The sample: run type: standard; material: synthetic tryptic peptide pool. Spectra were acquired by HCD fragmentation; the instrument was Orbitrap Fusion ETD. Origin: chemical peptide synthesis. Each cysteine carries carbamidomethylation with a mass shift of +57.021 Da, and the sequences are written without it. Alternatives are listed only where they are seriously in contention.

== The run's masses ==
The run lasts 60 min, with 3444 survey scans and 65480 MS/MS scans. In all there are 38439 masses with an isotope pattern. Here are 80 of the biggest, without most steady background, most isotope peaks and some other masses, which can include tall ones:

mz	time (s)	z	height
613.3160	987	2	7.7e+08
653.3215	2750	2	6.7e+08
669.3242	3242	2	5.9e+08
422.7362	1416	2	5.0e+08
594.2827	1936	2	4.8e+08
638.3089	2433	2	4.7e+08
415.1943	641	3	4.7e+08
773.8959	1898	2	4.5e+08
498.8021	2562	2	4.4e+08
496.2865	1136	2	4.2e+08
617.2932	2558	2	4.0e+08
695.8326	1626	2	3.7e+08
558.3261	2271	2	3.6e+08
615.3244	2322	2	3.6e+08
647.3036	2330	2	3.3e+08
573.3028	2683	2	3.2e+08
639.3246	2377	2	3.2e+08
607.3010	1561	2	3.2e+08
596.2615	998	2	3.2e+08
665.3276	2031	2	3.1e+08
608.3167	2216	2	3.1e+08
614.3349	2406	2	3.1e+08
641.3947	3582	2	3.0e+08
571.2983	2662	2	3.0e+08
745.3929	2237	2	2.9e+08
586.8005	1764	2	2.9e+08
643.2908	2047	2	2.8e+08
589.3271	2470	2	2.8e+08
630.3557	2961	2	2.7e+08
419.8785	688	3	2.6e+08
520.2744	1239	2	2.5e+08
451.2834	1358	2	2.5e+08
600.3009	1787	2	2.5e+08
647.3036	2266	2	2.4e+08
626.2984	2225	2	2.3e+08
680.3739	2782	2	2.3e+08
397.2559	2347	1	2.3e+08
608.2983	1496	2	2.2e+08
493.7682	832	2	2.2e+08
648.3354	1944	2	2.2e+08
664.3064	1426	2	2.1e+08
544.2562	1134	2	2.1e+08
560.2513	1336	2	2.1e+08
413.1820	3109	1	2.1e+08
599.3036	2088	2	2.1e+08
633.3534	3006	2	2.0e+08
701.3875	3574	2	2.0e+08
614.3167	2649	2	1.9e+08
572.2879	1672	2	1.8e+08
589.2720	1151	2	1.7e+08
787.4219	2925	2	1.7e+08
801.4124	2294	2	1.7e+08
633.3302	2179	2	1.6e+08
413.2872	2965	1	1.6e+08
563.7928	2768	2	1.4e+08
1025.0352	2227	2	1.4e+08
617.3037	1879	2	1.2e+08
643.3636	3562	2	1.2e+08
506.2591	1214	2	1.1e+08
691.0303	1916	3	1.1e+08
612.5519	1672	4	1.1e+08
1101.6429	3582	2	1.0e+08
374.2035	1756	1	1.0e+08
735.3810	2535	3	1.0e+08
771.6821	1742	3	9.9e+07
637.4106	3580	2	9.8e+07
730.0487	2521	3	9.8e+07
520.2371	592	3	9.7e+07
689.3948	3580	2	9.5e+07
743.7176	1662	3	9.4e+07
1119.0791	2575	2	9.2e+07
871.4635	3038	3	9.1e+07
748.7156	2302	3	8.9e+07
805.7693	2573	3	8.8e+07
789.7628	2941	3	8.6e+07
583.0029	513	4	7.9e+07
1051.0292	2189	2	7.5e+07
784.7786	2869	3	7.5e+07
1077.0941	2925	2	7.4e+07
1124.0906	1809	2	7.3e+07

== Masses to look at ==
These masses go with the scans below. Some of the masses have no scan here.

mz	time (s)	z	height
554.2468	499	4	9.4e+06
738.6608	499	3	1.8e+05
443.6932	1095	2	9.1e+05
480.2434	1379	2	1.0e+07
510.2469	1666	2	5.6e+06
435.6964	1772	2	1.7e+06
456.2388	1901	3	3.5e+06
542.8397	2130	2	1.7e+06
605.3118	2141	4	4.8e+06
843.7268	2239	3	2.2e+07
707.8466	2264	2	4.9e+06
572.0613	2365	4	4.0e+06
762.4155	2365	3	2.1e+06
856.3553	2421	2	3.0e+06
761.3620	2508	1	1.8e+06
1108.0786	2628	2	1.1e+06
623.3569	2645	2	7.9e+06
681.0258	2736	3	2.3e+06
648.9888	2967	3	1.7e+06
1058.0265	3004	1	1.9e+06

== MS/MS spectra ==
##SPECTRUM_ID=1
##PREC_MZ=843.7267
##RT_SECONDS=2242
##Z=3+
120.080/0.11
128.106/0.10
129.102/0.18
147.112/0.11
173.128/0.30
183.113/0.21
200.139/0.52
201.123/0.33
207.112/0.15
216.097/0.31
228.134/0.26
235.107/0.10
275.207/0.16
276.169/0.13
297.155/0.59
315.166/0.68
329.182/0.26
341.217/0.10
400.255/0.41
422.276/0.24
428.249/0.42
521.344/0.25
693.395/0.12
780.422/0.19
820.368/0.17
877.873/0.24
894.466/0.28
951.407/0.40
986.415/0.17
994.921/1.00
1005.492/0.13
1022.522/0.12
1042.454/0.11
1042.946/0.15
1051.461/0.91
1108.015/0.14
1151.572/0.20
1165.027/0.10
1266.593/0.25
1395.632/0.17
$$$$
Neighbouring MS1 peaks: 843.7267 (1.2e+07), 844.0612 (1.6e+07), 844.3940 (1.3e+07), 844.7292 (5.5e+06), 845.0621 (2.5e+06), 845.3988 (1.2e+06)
Fragment assignments:
- y1 +K, 147.11
- y2 +K, 275.21
- y3 +F, 422.28
- y4 +V, 521.34
- y6 +GD, 693.40
- y7 +S, 780.42
- y8 +N, 894.47
- y9 +Q, 1022.52
- y10 +E, 1151.57
- y11 +D, 1266.59
- y12 +E, 1395.63
- y14²⁺ +DE, 820.37
- y15²⁺ +D, 877.87
- y16²⁺ +F, 951.41
- y17²⁺ +S, 994.92
- y18²⁺ +I, 1051.46
- y19²⁺ +I, 1108.02
- y20²⁺ +N, 1165.03
- b2 +VT, 201.12
- b3 +N, 315.17
- b4 +I, 428.25
- b9, 1005.49
- y1-H2O, 129.10
- y17-NH3²⁺, 986.42
- y18-H2O²⁺, 1042.45
- y18-NH3²⁺, 1042.95
- b2-H2O, 183.11
- b3-H2O, 297.16
- a2, 173.13
- a4, 400.26
- NI-CO internal, 200.14
- SF-CO internal, 207.11
- TN internal, 216.10
- NI internal, 228.13
- SF internal, 235.11
- FK internal, 276.17
- TNI internal, 329.18
- NII internal, 341.22
- immonium F, 120.08
Best match: VTNIISFDDEEDEQNSGDVFKK
Confidence in the match: very strong
Not ruled out: nothing close

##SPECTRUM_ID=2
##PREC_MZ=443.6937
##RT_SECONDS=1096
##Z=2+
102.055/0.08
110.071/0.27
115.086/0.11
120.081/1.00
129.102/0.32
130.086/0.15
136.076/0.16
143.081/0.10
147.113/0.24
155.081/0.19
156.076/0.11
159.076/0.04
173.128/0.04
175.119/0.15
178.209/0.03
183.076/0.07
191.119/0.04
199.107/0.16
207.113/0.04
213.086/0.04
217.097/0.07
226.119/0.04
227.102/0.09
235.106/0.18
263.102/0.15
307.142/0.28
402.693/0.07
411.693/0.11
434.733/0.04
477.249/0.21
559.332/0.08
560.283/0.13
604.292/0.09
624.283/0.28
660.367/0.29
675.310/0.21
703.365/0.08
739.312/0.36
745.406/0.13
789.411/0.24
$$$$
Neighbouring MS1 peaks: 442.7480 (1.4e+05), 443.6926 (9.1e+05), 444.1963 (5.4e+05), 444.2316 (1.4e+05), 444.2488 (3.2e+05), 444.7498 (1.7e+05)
Fragment assignments:
- y1 +K, 147.11
- y2 +C, 307.14
- y4 +GI, 477.25
- y5 +M[+15.9949], 624.28
- y6 +D, 739.31
- b2 +FD, 263.10
- y1-H2O, 129.10
- y1-NH3, 130.09
- y5-CH4SO, 560.28
- y6-CH4SO, 675.31
- a2, 235.11
- parent-CH4SO²⁺, 411.69
- immonium F, 120.08
Best match: FDM[+15.9949]GICK
Confidence in the match: very strong
Not ruled out: nothing close

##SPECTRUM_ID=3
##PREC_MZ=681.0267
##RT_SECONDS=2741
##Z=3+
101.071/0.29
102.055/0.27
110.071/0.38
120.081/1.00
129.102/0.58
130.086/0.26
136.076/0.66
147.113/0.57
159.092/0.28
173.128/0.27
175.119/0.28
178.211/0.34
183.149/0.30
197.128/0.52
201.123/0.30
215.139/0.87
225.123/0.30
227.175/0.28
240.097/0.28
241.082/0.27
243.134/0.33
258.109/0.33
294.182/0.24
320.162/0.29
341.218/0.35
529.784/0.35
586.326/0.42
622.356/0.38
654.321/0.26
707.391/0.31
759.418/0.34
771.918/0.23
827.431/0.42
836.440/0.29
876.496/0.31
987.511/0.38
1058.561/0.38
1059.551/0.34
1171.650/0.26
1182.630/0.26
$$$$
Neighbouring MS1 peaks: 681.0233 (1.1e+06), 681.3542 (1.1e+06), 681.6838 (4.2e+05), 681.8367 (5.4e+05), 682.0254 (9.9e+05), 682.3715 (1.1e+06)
Fragment assignments:
- y1 +K, 147.11
- y2 +F, 294.18
- y6, 622.36
- y7 +H, 759.42
- y10 +ADL, 1058.56
- y10²⁺, 529.78
- y11 +L, 1171.65
- y11²⁺, 586.33
- y13²⁺ +EL, 707.39
- y14²⁺ +E, 771.92
- y1-H2O, 129.10
- y1-NH3, 130.09
- y15-NH3²⁺, 827.43
- b2-NH3, 225.12
- TV-CO internal, 173.13
- TV internal, 201.12
- EL-CO internal, 215.14
- LL internal, 227.18
- QE-H2O internal, 240.10
- EL internal, 243.13
- QE internal, 258.11
- immonium Q, 101.07
- immonium E, 102.06
- immonium H, 110.07
- immonium F, 120.08
- y10+i, 1059.55
Best match: LQEQEELLADLHGTVAFK
Confidence in the match: very strong
Not ruled out: nothing close

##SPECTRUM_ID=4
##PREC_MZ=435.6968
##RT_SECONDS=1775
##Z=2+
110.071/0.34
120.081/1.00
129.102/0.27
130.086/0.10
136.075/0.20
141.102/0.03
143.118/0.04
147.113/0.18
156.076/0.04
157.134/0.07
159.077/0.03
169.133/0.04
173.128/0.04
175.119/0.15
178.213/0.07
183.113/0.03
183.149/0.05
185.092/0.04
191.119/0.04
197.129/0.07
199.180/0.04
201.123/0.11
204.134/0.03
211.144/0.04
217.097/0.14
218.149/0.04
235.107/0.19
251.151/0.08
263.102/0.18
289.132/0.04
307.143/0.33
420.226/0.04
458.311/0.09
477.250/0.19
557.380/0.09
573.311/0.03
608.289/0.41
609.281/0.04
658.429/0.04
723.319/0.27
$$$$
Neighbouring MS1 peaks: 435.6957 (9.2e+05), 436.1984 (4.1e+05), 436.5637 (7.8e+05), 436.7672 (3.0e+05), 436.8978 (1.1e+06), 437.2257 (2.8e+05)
Relative to scan 2, this peptide measures about 15.99 Da lighter. Shared peaks include scan 2's b2, y1, y2 and y4. Shifted by that mass: that scan's y5 to 608.29, y6 to 723.32.
Fragment assignments:
- y1 +K, 147.11
- y2 +C, 307.14
- y3 +I, 420.23
- y4 +G, 477.25
- y5 +M, 608.29
- y6 +D, 723.32
- b2 +FD, 263.10
- y1-H2O, 129.10
- y1-NH3, 130.09
- y2-H2O, 289.13
- a2, 235.11
- immonium F, 120.08
Best match: FDMGICK
Confidence in the match: very strong
Not ruled out: nothing close

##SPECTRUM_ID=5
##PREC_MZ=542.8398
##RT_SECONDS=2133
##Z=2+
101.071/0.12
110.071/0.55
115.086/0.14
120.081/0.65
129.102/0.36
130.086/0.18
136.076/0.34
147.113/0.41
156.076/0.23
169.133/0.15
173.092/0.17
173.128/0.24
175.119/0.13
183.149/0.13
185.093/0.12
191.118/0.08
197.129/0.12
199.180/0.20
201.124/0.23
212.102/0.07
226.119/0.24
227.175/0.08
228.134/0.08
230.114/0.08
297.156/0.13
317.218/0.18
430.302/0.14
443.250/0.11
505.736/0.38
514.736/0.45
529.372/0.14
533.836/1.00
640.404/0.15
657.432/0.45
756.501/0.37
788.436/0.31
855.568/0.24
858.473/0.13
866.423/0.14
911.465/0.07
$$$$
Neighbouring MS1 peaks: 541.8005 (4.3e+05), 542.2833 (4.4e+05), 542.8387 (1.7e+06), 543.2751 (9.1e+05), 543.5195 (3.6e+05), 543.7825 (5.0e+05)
Fragment assignments:
- y1 +K, 147.11
- y3 +AV, 317.22
- y4 +L, 430.30
- y5 +V, 529.37
- y6 +Q, 657.43
- y7 +V, 756.50
- y8 +V, 855.57
- b2 +QT, 230.11
- y1-H2O, 129.10
- y1-NH3, 130.09
- y6-NH3, 640.40
- b2-H2O, 212.10
- a1, 101.07
- parent-H2O²⁺, 533.84
Best match: QTVVQVLAVK
Confidence in the match: very strong
Not ruled out: nothing close

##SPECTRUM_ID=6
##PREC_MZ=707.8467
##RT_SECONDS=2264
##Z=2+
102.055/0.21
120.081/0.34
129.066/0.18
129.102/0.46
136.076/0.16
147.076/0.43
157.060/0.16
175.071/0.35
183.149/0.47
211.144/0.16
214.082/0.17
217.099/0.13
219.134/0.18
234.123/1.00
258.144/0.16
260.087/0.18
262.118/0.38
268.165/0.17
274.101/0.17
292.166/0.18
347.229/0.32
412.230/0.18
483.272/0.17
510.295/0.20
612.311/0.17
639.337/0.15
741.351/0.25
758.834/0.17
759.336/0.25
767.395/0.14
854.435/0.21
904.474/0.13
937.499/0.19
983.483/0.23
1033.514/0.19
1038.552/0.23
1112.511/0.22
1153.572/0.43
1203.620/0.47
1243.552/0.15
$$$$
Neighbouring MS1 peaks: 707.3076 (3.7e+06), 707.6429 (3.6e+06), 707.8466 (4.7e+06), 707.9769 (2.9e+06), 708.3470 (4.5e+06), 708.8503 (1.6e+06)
Fragment assignments:
- y2 +SL, 219.13
- y3 +K, 347.23
- y4 +Y, 510.30
- y5 +E, 639.34
- y6 +Q, 767.40
- y8 +GL, 937.50
- y9 +T, 1038.55
- y10 +D, 1153.57
- b2 +NF, 262.12
- b7-NH3, 759.34
- a2, 234.12
- DTG internal, 274.10
- immonium E, 102.06
- immonium F, 120.08
- immonium Y, 136.08
Best match: NFDTGLQEYKSL
Confidence in the match: very strong
Not ruled out: nothing close

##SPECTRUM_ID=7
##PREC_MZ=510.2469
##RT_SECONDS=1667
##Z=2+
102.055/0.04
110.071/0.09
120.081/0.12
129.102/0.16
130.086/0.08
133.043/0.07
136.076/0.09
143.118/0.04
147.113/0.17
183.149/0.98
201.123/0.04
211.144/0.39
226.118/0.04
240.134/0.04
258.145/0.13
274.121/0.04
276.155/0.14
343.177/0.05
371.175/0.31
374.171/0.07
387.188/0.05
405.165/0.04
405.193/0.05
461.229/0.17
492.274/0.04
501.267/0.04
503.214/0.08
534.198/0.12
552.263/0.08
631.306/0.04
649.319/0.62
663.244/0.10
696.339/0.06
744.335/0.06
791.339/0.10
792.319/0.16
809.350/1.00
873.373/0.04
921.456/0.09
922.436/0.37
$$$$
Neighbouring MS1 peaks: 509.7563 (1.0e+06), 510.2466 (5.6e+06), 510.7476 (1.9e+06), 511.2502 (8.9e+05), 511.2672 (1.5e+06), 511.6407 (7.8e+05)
Fragment assignments:
- y1 +K, 147.11
- y2 +E, 276.16
- y3 +E, 405.19
- y4 +F, 552.26
- y5 +P, 649.32
- y6 +C, 809.35
- y7 +I, 922.44
- b2 +PI, 211.14
- b3 +C, 371.18
- b6 +PFE, 744.34
- b7 +E, 873.37
- y1-H2O, 129.10
- y1-NH3, 130.09
- y2-H2O, 258.15
- y3-H2O, 387.19
- y5-H2O, 631.31
- y6-H2O, 791.34
- y6-NH3, 792.32
- a2, 183.15
- a3, 343.18
- IC internal, 274.12
- PFE internal, 374.17
- CPF internal, 405.17
- PFEE internal, 503.21
- CPFE internal, 534.20
- immonium E, 102.06
- immonium F, 120.08
- immonium C(cam), 133.04
Best match: PICPFEEK
Confidence in the match: very strong
Not ruled out: nothing close

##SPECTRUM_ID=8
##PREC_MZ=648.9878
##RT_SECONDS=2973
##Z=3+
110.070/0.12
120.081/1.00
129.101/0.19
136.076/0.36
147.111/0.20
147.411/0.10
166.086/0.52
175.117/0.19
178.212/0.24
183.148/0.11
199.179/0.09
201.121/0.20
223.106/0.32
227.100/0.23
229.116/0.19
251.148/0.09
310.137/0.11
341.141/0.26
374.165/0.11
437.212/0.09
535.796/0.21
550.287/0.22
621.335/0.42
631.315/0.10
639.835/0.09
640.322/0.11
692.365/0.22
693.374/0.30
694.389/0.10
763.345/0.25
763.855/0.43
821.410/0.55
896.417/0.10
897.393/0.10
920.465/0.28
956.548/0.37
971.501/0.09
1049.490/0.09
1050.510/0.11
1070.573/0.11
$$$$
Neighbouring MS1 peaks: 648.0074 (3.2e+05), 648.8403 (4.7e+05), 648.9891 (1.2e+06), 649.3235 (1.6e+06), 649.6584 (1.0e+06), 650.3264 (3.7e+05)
Fragment assignments:
- y1 +F, 166.09
- y2 +G, 223.11
- y3 +S, 310.14
- y8, 896.42
- b2 +DL, 229.12
- b4 +AH, 437.21
- b5 +L, 550.29
- b6 +A, 621.34
- b7 +A, 692.37
- b8 +E, 821.41
- b9 +V, 920.47
- b10 +E, 1049.49
- a2, 201.12
- HL internal, 251.15
- immonium H, 110.07
- immonium F, 120.08
- b10+i, 1050.51
Best match: DLAHLAAEVEGKCLQSGF
Confidence in the match: very strong
Not ruled out: nothing close

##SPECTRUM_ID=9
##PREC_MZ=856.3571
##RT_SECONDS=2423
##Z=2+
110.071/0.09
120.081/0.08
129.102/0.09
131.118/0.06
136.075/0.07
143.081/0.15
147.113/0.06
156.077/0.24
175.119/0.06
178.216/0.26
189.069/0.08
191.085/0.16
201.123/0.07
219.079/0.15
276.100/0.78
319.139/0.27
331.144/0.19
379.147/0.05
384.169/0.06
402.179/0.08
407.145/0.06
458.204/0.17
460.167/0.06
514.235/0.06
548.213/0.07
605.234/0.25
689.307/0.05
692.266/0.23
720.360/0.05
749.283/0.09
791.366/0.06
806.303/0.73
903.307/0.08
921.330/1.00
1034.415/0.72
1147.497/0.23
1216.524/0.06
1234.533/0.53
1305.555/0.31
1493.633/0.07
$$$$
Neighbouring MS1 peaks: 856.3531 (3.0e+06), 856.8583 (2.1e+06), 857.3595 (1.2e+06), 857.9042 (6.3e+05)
Fragment assignments:
- y1 +H, 156.08
- y2 +Y, 319.14
- y5 +GGD, 548.21
- y6 +G, 605.23
- y7 +S, 692.27
- y8 +G, 749.28
- y9 +G, 806.30
- y10 +D, 921.33
- y11 +L, 1034.42
- y12 +L, 1147.50
- y13 +S, 1234.53
- y14 +A, 1305.56
- y16 +GM, 1493.63
- b2 +SM, 219.08
- b3 +G, 276.10
- b4 +M, 407.15
- b8, 791.37
- y13-H2O, 1216.52
- b5-H2O, 460.17
- a2, 191.09
- a4, 379.15
- MG internal, 189.07
- SL internal, 201.12
- immonium H, 110.07
- immonium Y, 136.08
Best match: SMGMASLLDGGSGGGDYH
Confidence in the match: very strong
Not ruled out: nothing close

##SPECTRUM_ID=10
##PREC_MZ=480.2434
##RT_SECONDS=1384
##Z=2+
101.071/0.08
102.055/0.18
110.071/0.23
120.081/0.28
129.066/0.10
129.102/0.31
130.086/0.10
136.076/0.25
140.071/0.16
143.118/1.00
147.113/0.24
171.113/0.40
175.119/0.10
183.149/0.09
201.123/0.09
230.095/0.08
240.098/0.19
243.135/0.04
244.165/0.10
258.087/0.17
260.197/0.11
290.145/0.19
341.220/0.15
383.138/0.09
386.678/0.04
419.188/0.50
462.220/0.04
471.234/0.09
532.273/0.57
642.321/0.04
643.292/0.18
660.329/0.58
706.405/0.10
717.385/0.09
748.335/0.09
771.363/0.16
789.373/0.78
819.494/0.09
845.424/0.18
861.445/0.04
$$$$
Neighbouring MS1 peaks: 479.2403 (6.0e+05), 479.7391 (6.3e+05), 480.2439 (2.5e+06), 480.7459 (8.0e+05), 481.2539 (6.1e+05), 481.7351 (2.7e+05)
Fragment assignments:
- y2 +RD, 290.15
- y3 +E, 419.19
- y4 +I, 532.27
- y5 +Q, 660.33
- y6 +E, 789.37
- b2 +GL, 171.11
- y5-H2O, 642.32
- y6-H2O, 771.36
- y6-NH3²⁺, 386.68
- a2, 143.12
- parent-H2O²⁺, 471.23
- LE internal, 243.14
- immonium Q, 101.07
- immonium E, 102.06
Best match: GLEQIERD
Confidence in the match: very strong
Not ruled out: nothing close

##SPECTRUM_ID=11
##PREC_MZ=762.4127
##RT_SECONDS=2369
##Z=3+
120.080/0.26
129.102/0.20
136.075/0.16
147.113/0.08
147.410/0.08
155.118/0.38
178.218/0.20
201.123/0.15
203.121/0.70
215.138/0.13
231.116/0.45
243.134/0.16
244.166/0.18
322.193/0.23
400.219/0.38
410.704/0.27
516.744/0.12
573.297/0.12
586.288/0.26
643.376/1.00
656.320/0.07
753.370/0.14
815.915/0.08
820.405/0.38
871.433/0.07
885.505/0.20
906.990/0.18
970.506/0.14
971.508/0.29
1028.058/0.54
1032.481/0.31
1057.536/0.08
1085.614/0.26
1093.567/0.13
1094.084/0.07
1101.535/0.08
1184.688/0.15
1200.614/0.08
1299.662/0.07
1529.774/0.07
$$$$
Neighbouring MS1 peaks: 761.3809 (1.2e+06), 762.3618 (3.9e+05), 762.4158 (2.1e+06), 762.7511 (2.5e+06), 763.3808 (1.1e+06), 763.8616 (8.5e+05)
Fragment assignments:
- y1 +K, 147.11
- y2 +P, 244.17
- y6, 643.38
- y6²⁺, 322.19
- y8 +EI, 885.51
- y10 +SL, 1085.61
- y11 +V, 1184.69
- y16²⁺, 906.99
- y17²⁺ +E, 971.51
- y18²⁺ +L, 1028.06
- y19²⁺ +M, 1093.57
- b2 +VM, 231.12
- b9, 1101.54
- b10 +V, 1200.61
- b13 +SLE, 1529.77
- y1-H2O, 129.10
- a2, 203.12
- SL internal, 201.12
- LE-CO internal, 215.14
- LE internal, 243.13
- PSSK internal, 400.22
- immonium Y, 136.08
- y19²⁺+i, 1094.08
Best match: VMLETYNHLVSLEIPSSKPK
Confidence in the match: very strong
Not ruled out: nothing close

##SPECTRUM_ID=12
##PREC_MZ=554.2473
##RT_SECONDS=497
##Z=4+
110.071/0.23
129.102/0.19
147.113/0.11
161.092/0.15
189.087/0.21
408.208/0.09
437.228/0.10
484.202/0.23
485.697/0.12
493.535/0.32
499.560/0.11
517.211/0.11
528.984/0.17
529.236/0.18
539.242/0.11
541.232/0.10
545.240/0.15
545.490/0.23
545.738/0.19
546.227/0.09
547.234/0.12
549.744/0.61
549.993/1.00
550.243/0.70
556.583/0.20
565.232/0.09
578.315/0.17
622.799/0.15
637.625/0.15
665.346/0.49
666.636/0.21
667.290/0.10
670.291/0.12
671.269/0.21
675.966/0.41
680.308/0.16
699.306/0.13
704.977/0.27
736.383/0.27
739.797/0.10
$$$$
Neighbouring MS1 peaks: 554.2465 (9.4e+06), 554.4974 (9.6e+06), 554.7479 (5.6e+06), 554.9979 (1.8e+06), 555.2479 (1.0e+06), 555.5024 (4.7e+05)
Fragment assignments:
- y1 +K, 147.11
- y3²⁺ +SS, 161.09
- y4 +S, 408.21
- y6 +GI, 578.32
- y7 +S, 665.35
- y8 +A, 736.38
- y9²⁺ +H, 437.23
- y12²⁺ +NQE, 622.80
- y13²⁺ +D, 680.31
- y14³⁺ +H, 499.56
- y16³⁺ +GN, 556.58
- y18³⁺ +KD, 637.63
- y19³⁺ +D, 675.97
- y20³⁺ +S, 704.98
- y20⁴⁺, 528.98
- b2 +TS, 189.09
- b5 +DKD, 547.23
- b9²⁺, 485.70
- b12²⁺ +NQE, 671.27
- b13²⁺ +H, 739.80
- b13³⁺, 493.54
- b14³⁺ +A, 517.21
- b15³⁺ +S, 546.23
- b16³⁺ +G, 565.23
- y1-H2O, 129.10
- parent-H2O⁴⁺, 549.74
- parent-NH3⁴⁺, 549.99
- immonium H, 110.07
- y20⁴⁺+i, 529.24
- parent-NH3⁴⁺+i, 550.24
Best match: TSDKDGNHDNQEHASGISSSK
Confidence in the match: very strong
Not ruled out: nothing close

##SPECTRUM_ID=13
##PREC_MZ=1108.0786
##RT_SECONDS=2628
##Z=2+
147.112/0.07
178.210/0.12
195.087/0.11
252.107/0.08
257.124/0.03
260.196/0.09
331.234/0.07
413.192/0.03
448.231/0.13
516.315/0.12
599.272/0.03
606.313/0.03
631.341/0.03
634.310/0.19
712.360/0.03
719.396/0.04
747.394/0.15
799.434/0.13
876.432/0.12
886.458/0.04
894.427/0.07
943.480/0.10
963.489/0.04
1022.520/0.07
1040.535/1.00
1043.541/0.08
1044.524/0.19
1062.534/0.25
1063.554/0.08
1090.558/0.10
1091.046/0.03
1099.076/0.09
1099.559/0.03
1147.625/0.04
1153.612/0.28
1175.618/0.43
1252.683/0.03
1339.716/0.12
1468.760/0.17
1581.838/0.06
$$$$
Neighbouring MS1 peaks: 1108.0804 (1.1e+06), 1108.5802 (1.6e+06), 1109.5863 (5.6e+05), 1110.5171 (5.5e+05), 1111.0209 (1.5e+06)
Fragment assignments:
- y1 +K, 147.11
- y2 +L, 260.20
- y3 +A, 331.23
- y5 +NA, 516.32
- y6 +D, 631.34
- y8 +PA, 799.43
- y9 +S, 886.46
- y10 +G, 943.48
- y11 +P, 1040.54
- y12 +L, 1153.61
- y13 +V, 1252.68
- y14 +S, 1339.72
- y15 +E, 1468.76
- y16 +I, 1581.84
- b2 +GH, 195.09
- b3 +G, 252.11
- b5 +PV, 448.23
- b6 +W, 634.31
- b7 +I, 747.39
- b8 +E, 876.43
- b10 +SV, 1062.53
- b11 +L, 1175.62
- y11-H2O, 1022.52
- b10-H2O, 1044.52
- a6, 606.31
- a7, 719.40
- a11, 1147.63
- parent-H2O²⁺, 1099.08
- parent-NH3²⁺, 1099.56
- NAA internal, 257.12
- PVWIES internal, 712.36
- b10+i, 1063.55
Best match: GHGPVWIESVLPGSPADNAALK
Confidence in the match: very strong
Not ruled out: nothing close

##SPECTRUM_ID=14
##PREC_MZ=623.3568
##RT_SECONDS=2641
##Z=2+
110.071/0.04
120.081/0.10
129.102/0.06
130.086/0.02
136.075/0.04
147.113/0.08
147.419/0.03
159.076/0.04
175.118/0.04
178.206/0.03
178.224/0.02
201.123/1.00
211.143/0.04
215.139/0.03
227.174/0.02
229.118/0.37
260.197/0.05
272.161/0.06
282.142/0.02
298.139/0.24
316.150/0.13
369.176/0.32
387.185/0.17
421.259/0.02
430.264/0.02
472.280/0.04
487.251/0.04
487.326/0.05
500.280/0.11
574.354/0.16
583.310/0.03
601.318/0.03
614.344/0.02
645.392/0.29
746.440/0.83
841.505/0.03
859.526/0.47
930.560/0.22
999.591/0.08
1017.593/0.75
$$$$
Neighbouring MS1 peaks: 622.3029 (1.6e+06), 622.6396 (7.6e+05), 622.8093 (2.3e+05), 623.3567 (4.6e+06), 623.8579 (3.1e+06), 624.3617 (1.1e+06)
Fragment assignments:
- y1 +K, 147.11
- y2 +L, 260.20
- y4 +NL, 487.33
- y5 +S, 574.35
- y6 +A, 645.39
- y7 +T, 746.44
- y8 +L, 859.53
- y8²⁺, 430.26
- y9 +A, 930.56
- y10 +S, 1017.59
- b2 +DI, 229.12
- b3 +S, 316.15
- b4 +A, 387.19
- b6 +LT, 601.32
- y1-H2O, 129.10
- y1-NH3, 130.09
- y8-H2O²⁺, 421.26
- y10-H2O, 999.59
- b3-H2O, 298.14
- b4-H2O, 369.18
- b6-H2O, 583.31
- a2, 201.12
- parent-H2O²⁺, 614.34
- SA internal, 159.08
- LT internal, 215.14
- LL internal, 227.17
- ISA internal, 272.16
Best match: DISALTASNLLK
Confidence in the match: very strong
Not ruled out: nothing close

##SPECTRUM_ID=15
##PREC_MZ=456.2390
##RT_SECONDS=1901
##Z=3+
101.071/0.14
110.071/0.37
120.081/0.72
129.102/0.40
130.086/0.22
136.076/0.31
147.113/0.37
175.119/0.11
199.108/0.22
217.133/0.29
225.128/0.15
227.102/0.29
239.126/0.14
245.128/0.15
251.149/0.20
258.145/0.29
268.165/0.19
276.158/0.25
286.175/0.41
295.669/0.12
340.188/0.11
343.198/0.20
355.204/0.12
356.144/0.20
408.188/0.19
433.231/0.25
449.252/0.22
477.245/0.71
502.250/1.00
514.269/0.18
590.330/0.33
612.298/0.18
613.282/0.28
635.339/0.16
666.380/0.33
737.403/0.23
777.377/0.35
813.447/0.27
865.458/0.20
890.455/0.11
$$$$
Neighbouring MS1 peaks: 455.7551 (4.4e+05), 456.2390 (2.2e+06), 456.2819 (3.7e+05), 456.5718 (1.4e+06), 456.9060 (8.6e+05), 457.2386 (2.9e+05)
Fragment assignments:
- y1 +K, 147.11
- y2 +E, 276.16
- y4 +PE, 502.25
- y6 +FQ, 777.38
- y7 +I, 890.46
- y8²⁺ +H, 514.27
- b2 +PE, 227.10
- b3 +L, 340.19
- b4 +H, 477.25
- b4²⁺, 239.13
- b5 +I, 590.33
- b5²⁺, 295.67
- b6 +F, 737.40
- b7 +Q, 865.46
- b7²⁺, 433.23
- y1-H2O, 129.10
- y1-NH3, 130.09
- y2-H2O, 258.15
- y5-H2O, 612.30
- y5-NH3, 613.28
- a2, 199.11
- a4, 449.25
- LH internal, 251.15
- PEE internal, 356.14
- immonium Q, 101.07
- immonium H, 110.07
- immonium F, 120.08
Best match: PELHIFQPEEK
Confidence in the match: very strong
Not ruled out: nothing close

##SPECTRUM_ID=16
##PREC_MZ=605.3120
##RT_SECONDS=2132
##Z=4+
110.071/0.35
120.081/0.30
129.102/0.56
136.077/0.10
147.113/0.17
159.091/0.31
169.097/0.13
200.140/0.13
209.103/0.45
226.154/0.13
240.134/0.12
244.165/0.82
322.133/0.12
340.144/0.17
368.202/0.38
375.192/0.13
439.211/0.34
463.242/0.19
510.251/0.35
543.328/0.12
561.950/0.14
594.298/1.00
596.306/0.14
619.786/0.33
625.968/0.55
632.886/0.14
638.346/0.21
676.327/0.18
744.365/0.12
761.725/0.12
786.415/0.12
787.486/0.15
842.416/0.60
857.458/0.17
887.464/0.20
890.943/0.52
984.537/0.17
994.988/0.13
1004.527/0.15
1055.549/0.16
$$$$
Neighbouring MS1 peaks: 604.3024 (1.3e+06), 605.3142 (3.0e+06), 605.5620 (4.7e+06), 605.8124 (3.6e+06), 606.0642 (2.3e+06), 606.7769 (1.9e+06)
Fragment assignments:
- y1 +K, 147.11
- y2 +P, 244.17
- y4 +LW, 543.33
- y6 +QD, 786.42
- y7 +A, 857.46
- y8 +F, 1004.53
- y12²⁺, 744.37
- y14²⁺ +PV, 842.42
- y14³⁺, 561.95
- y15²⁺ +P, 890.94
- y15³⁺, 594.30
- b2 +HA, 209.10
- b3 +M, 340.14
- b4 +V, 439.21
- b5 +A, 510.25
- b6 +K, 638.35
- b7²⁺ +P, 368.20
- b17³⁺, 625.97
- b18²⁺ +L, 994.99
- y1-H2O, 129.10
- y2-H2O, 226.15
- b3-H2O, 322.13
- AK internal, 200.14
- immonium H, 110.07
- immonium F, 120.08
- immonium W, 159.09
Best match: HAMVAKPPVVCSHFAQDLWPK
Confidence in the match: very strong
Not ruled out: nothing close

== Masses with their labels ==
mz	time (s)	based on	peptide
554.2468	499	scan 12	TSDKDGNHDNQEHASGISSSK
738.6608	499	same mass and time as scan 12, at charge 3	TSDKDGNHDNQEHASGISSSK
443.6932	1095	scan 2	FDM[+15.9949]GICK
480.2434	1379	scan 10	GLEQIERD
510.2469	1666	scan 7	PICPFEEK
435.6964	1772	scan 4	FDMGICK
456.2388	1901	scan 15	PELHIFQPEEK
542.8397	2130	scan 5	QTVVQVLAVK
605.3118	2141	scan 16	HAMVAKPPVVCSHFAQDLWPK
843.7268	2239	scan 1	VTNIISFDDEEDEQNSGDVFKK
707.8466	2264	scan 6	NFDTGLQEYKSL
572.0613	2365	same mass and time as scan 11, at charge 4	VMLETYNHLVSLEIPSSKPK
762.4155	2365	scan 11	VMLETYNHLVSLEIPSSKPK
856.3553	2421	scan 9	SMGMASLLDGGSGGGDYH
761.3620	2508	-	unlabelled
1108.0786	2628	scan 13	GHGPVWIESVLPGSPADNAALK
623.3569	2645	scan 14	DISALTASNLLK
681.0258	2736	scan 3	LQEQEELLADLHGTVAFK
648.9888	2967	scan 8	DLAHLAAEVEGKCLQSGF
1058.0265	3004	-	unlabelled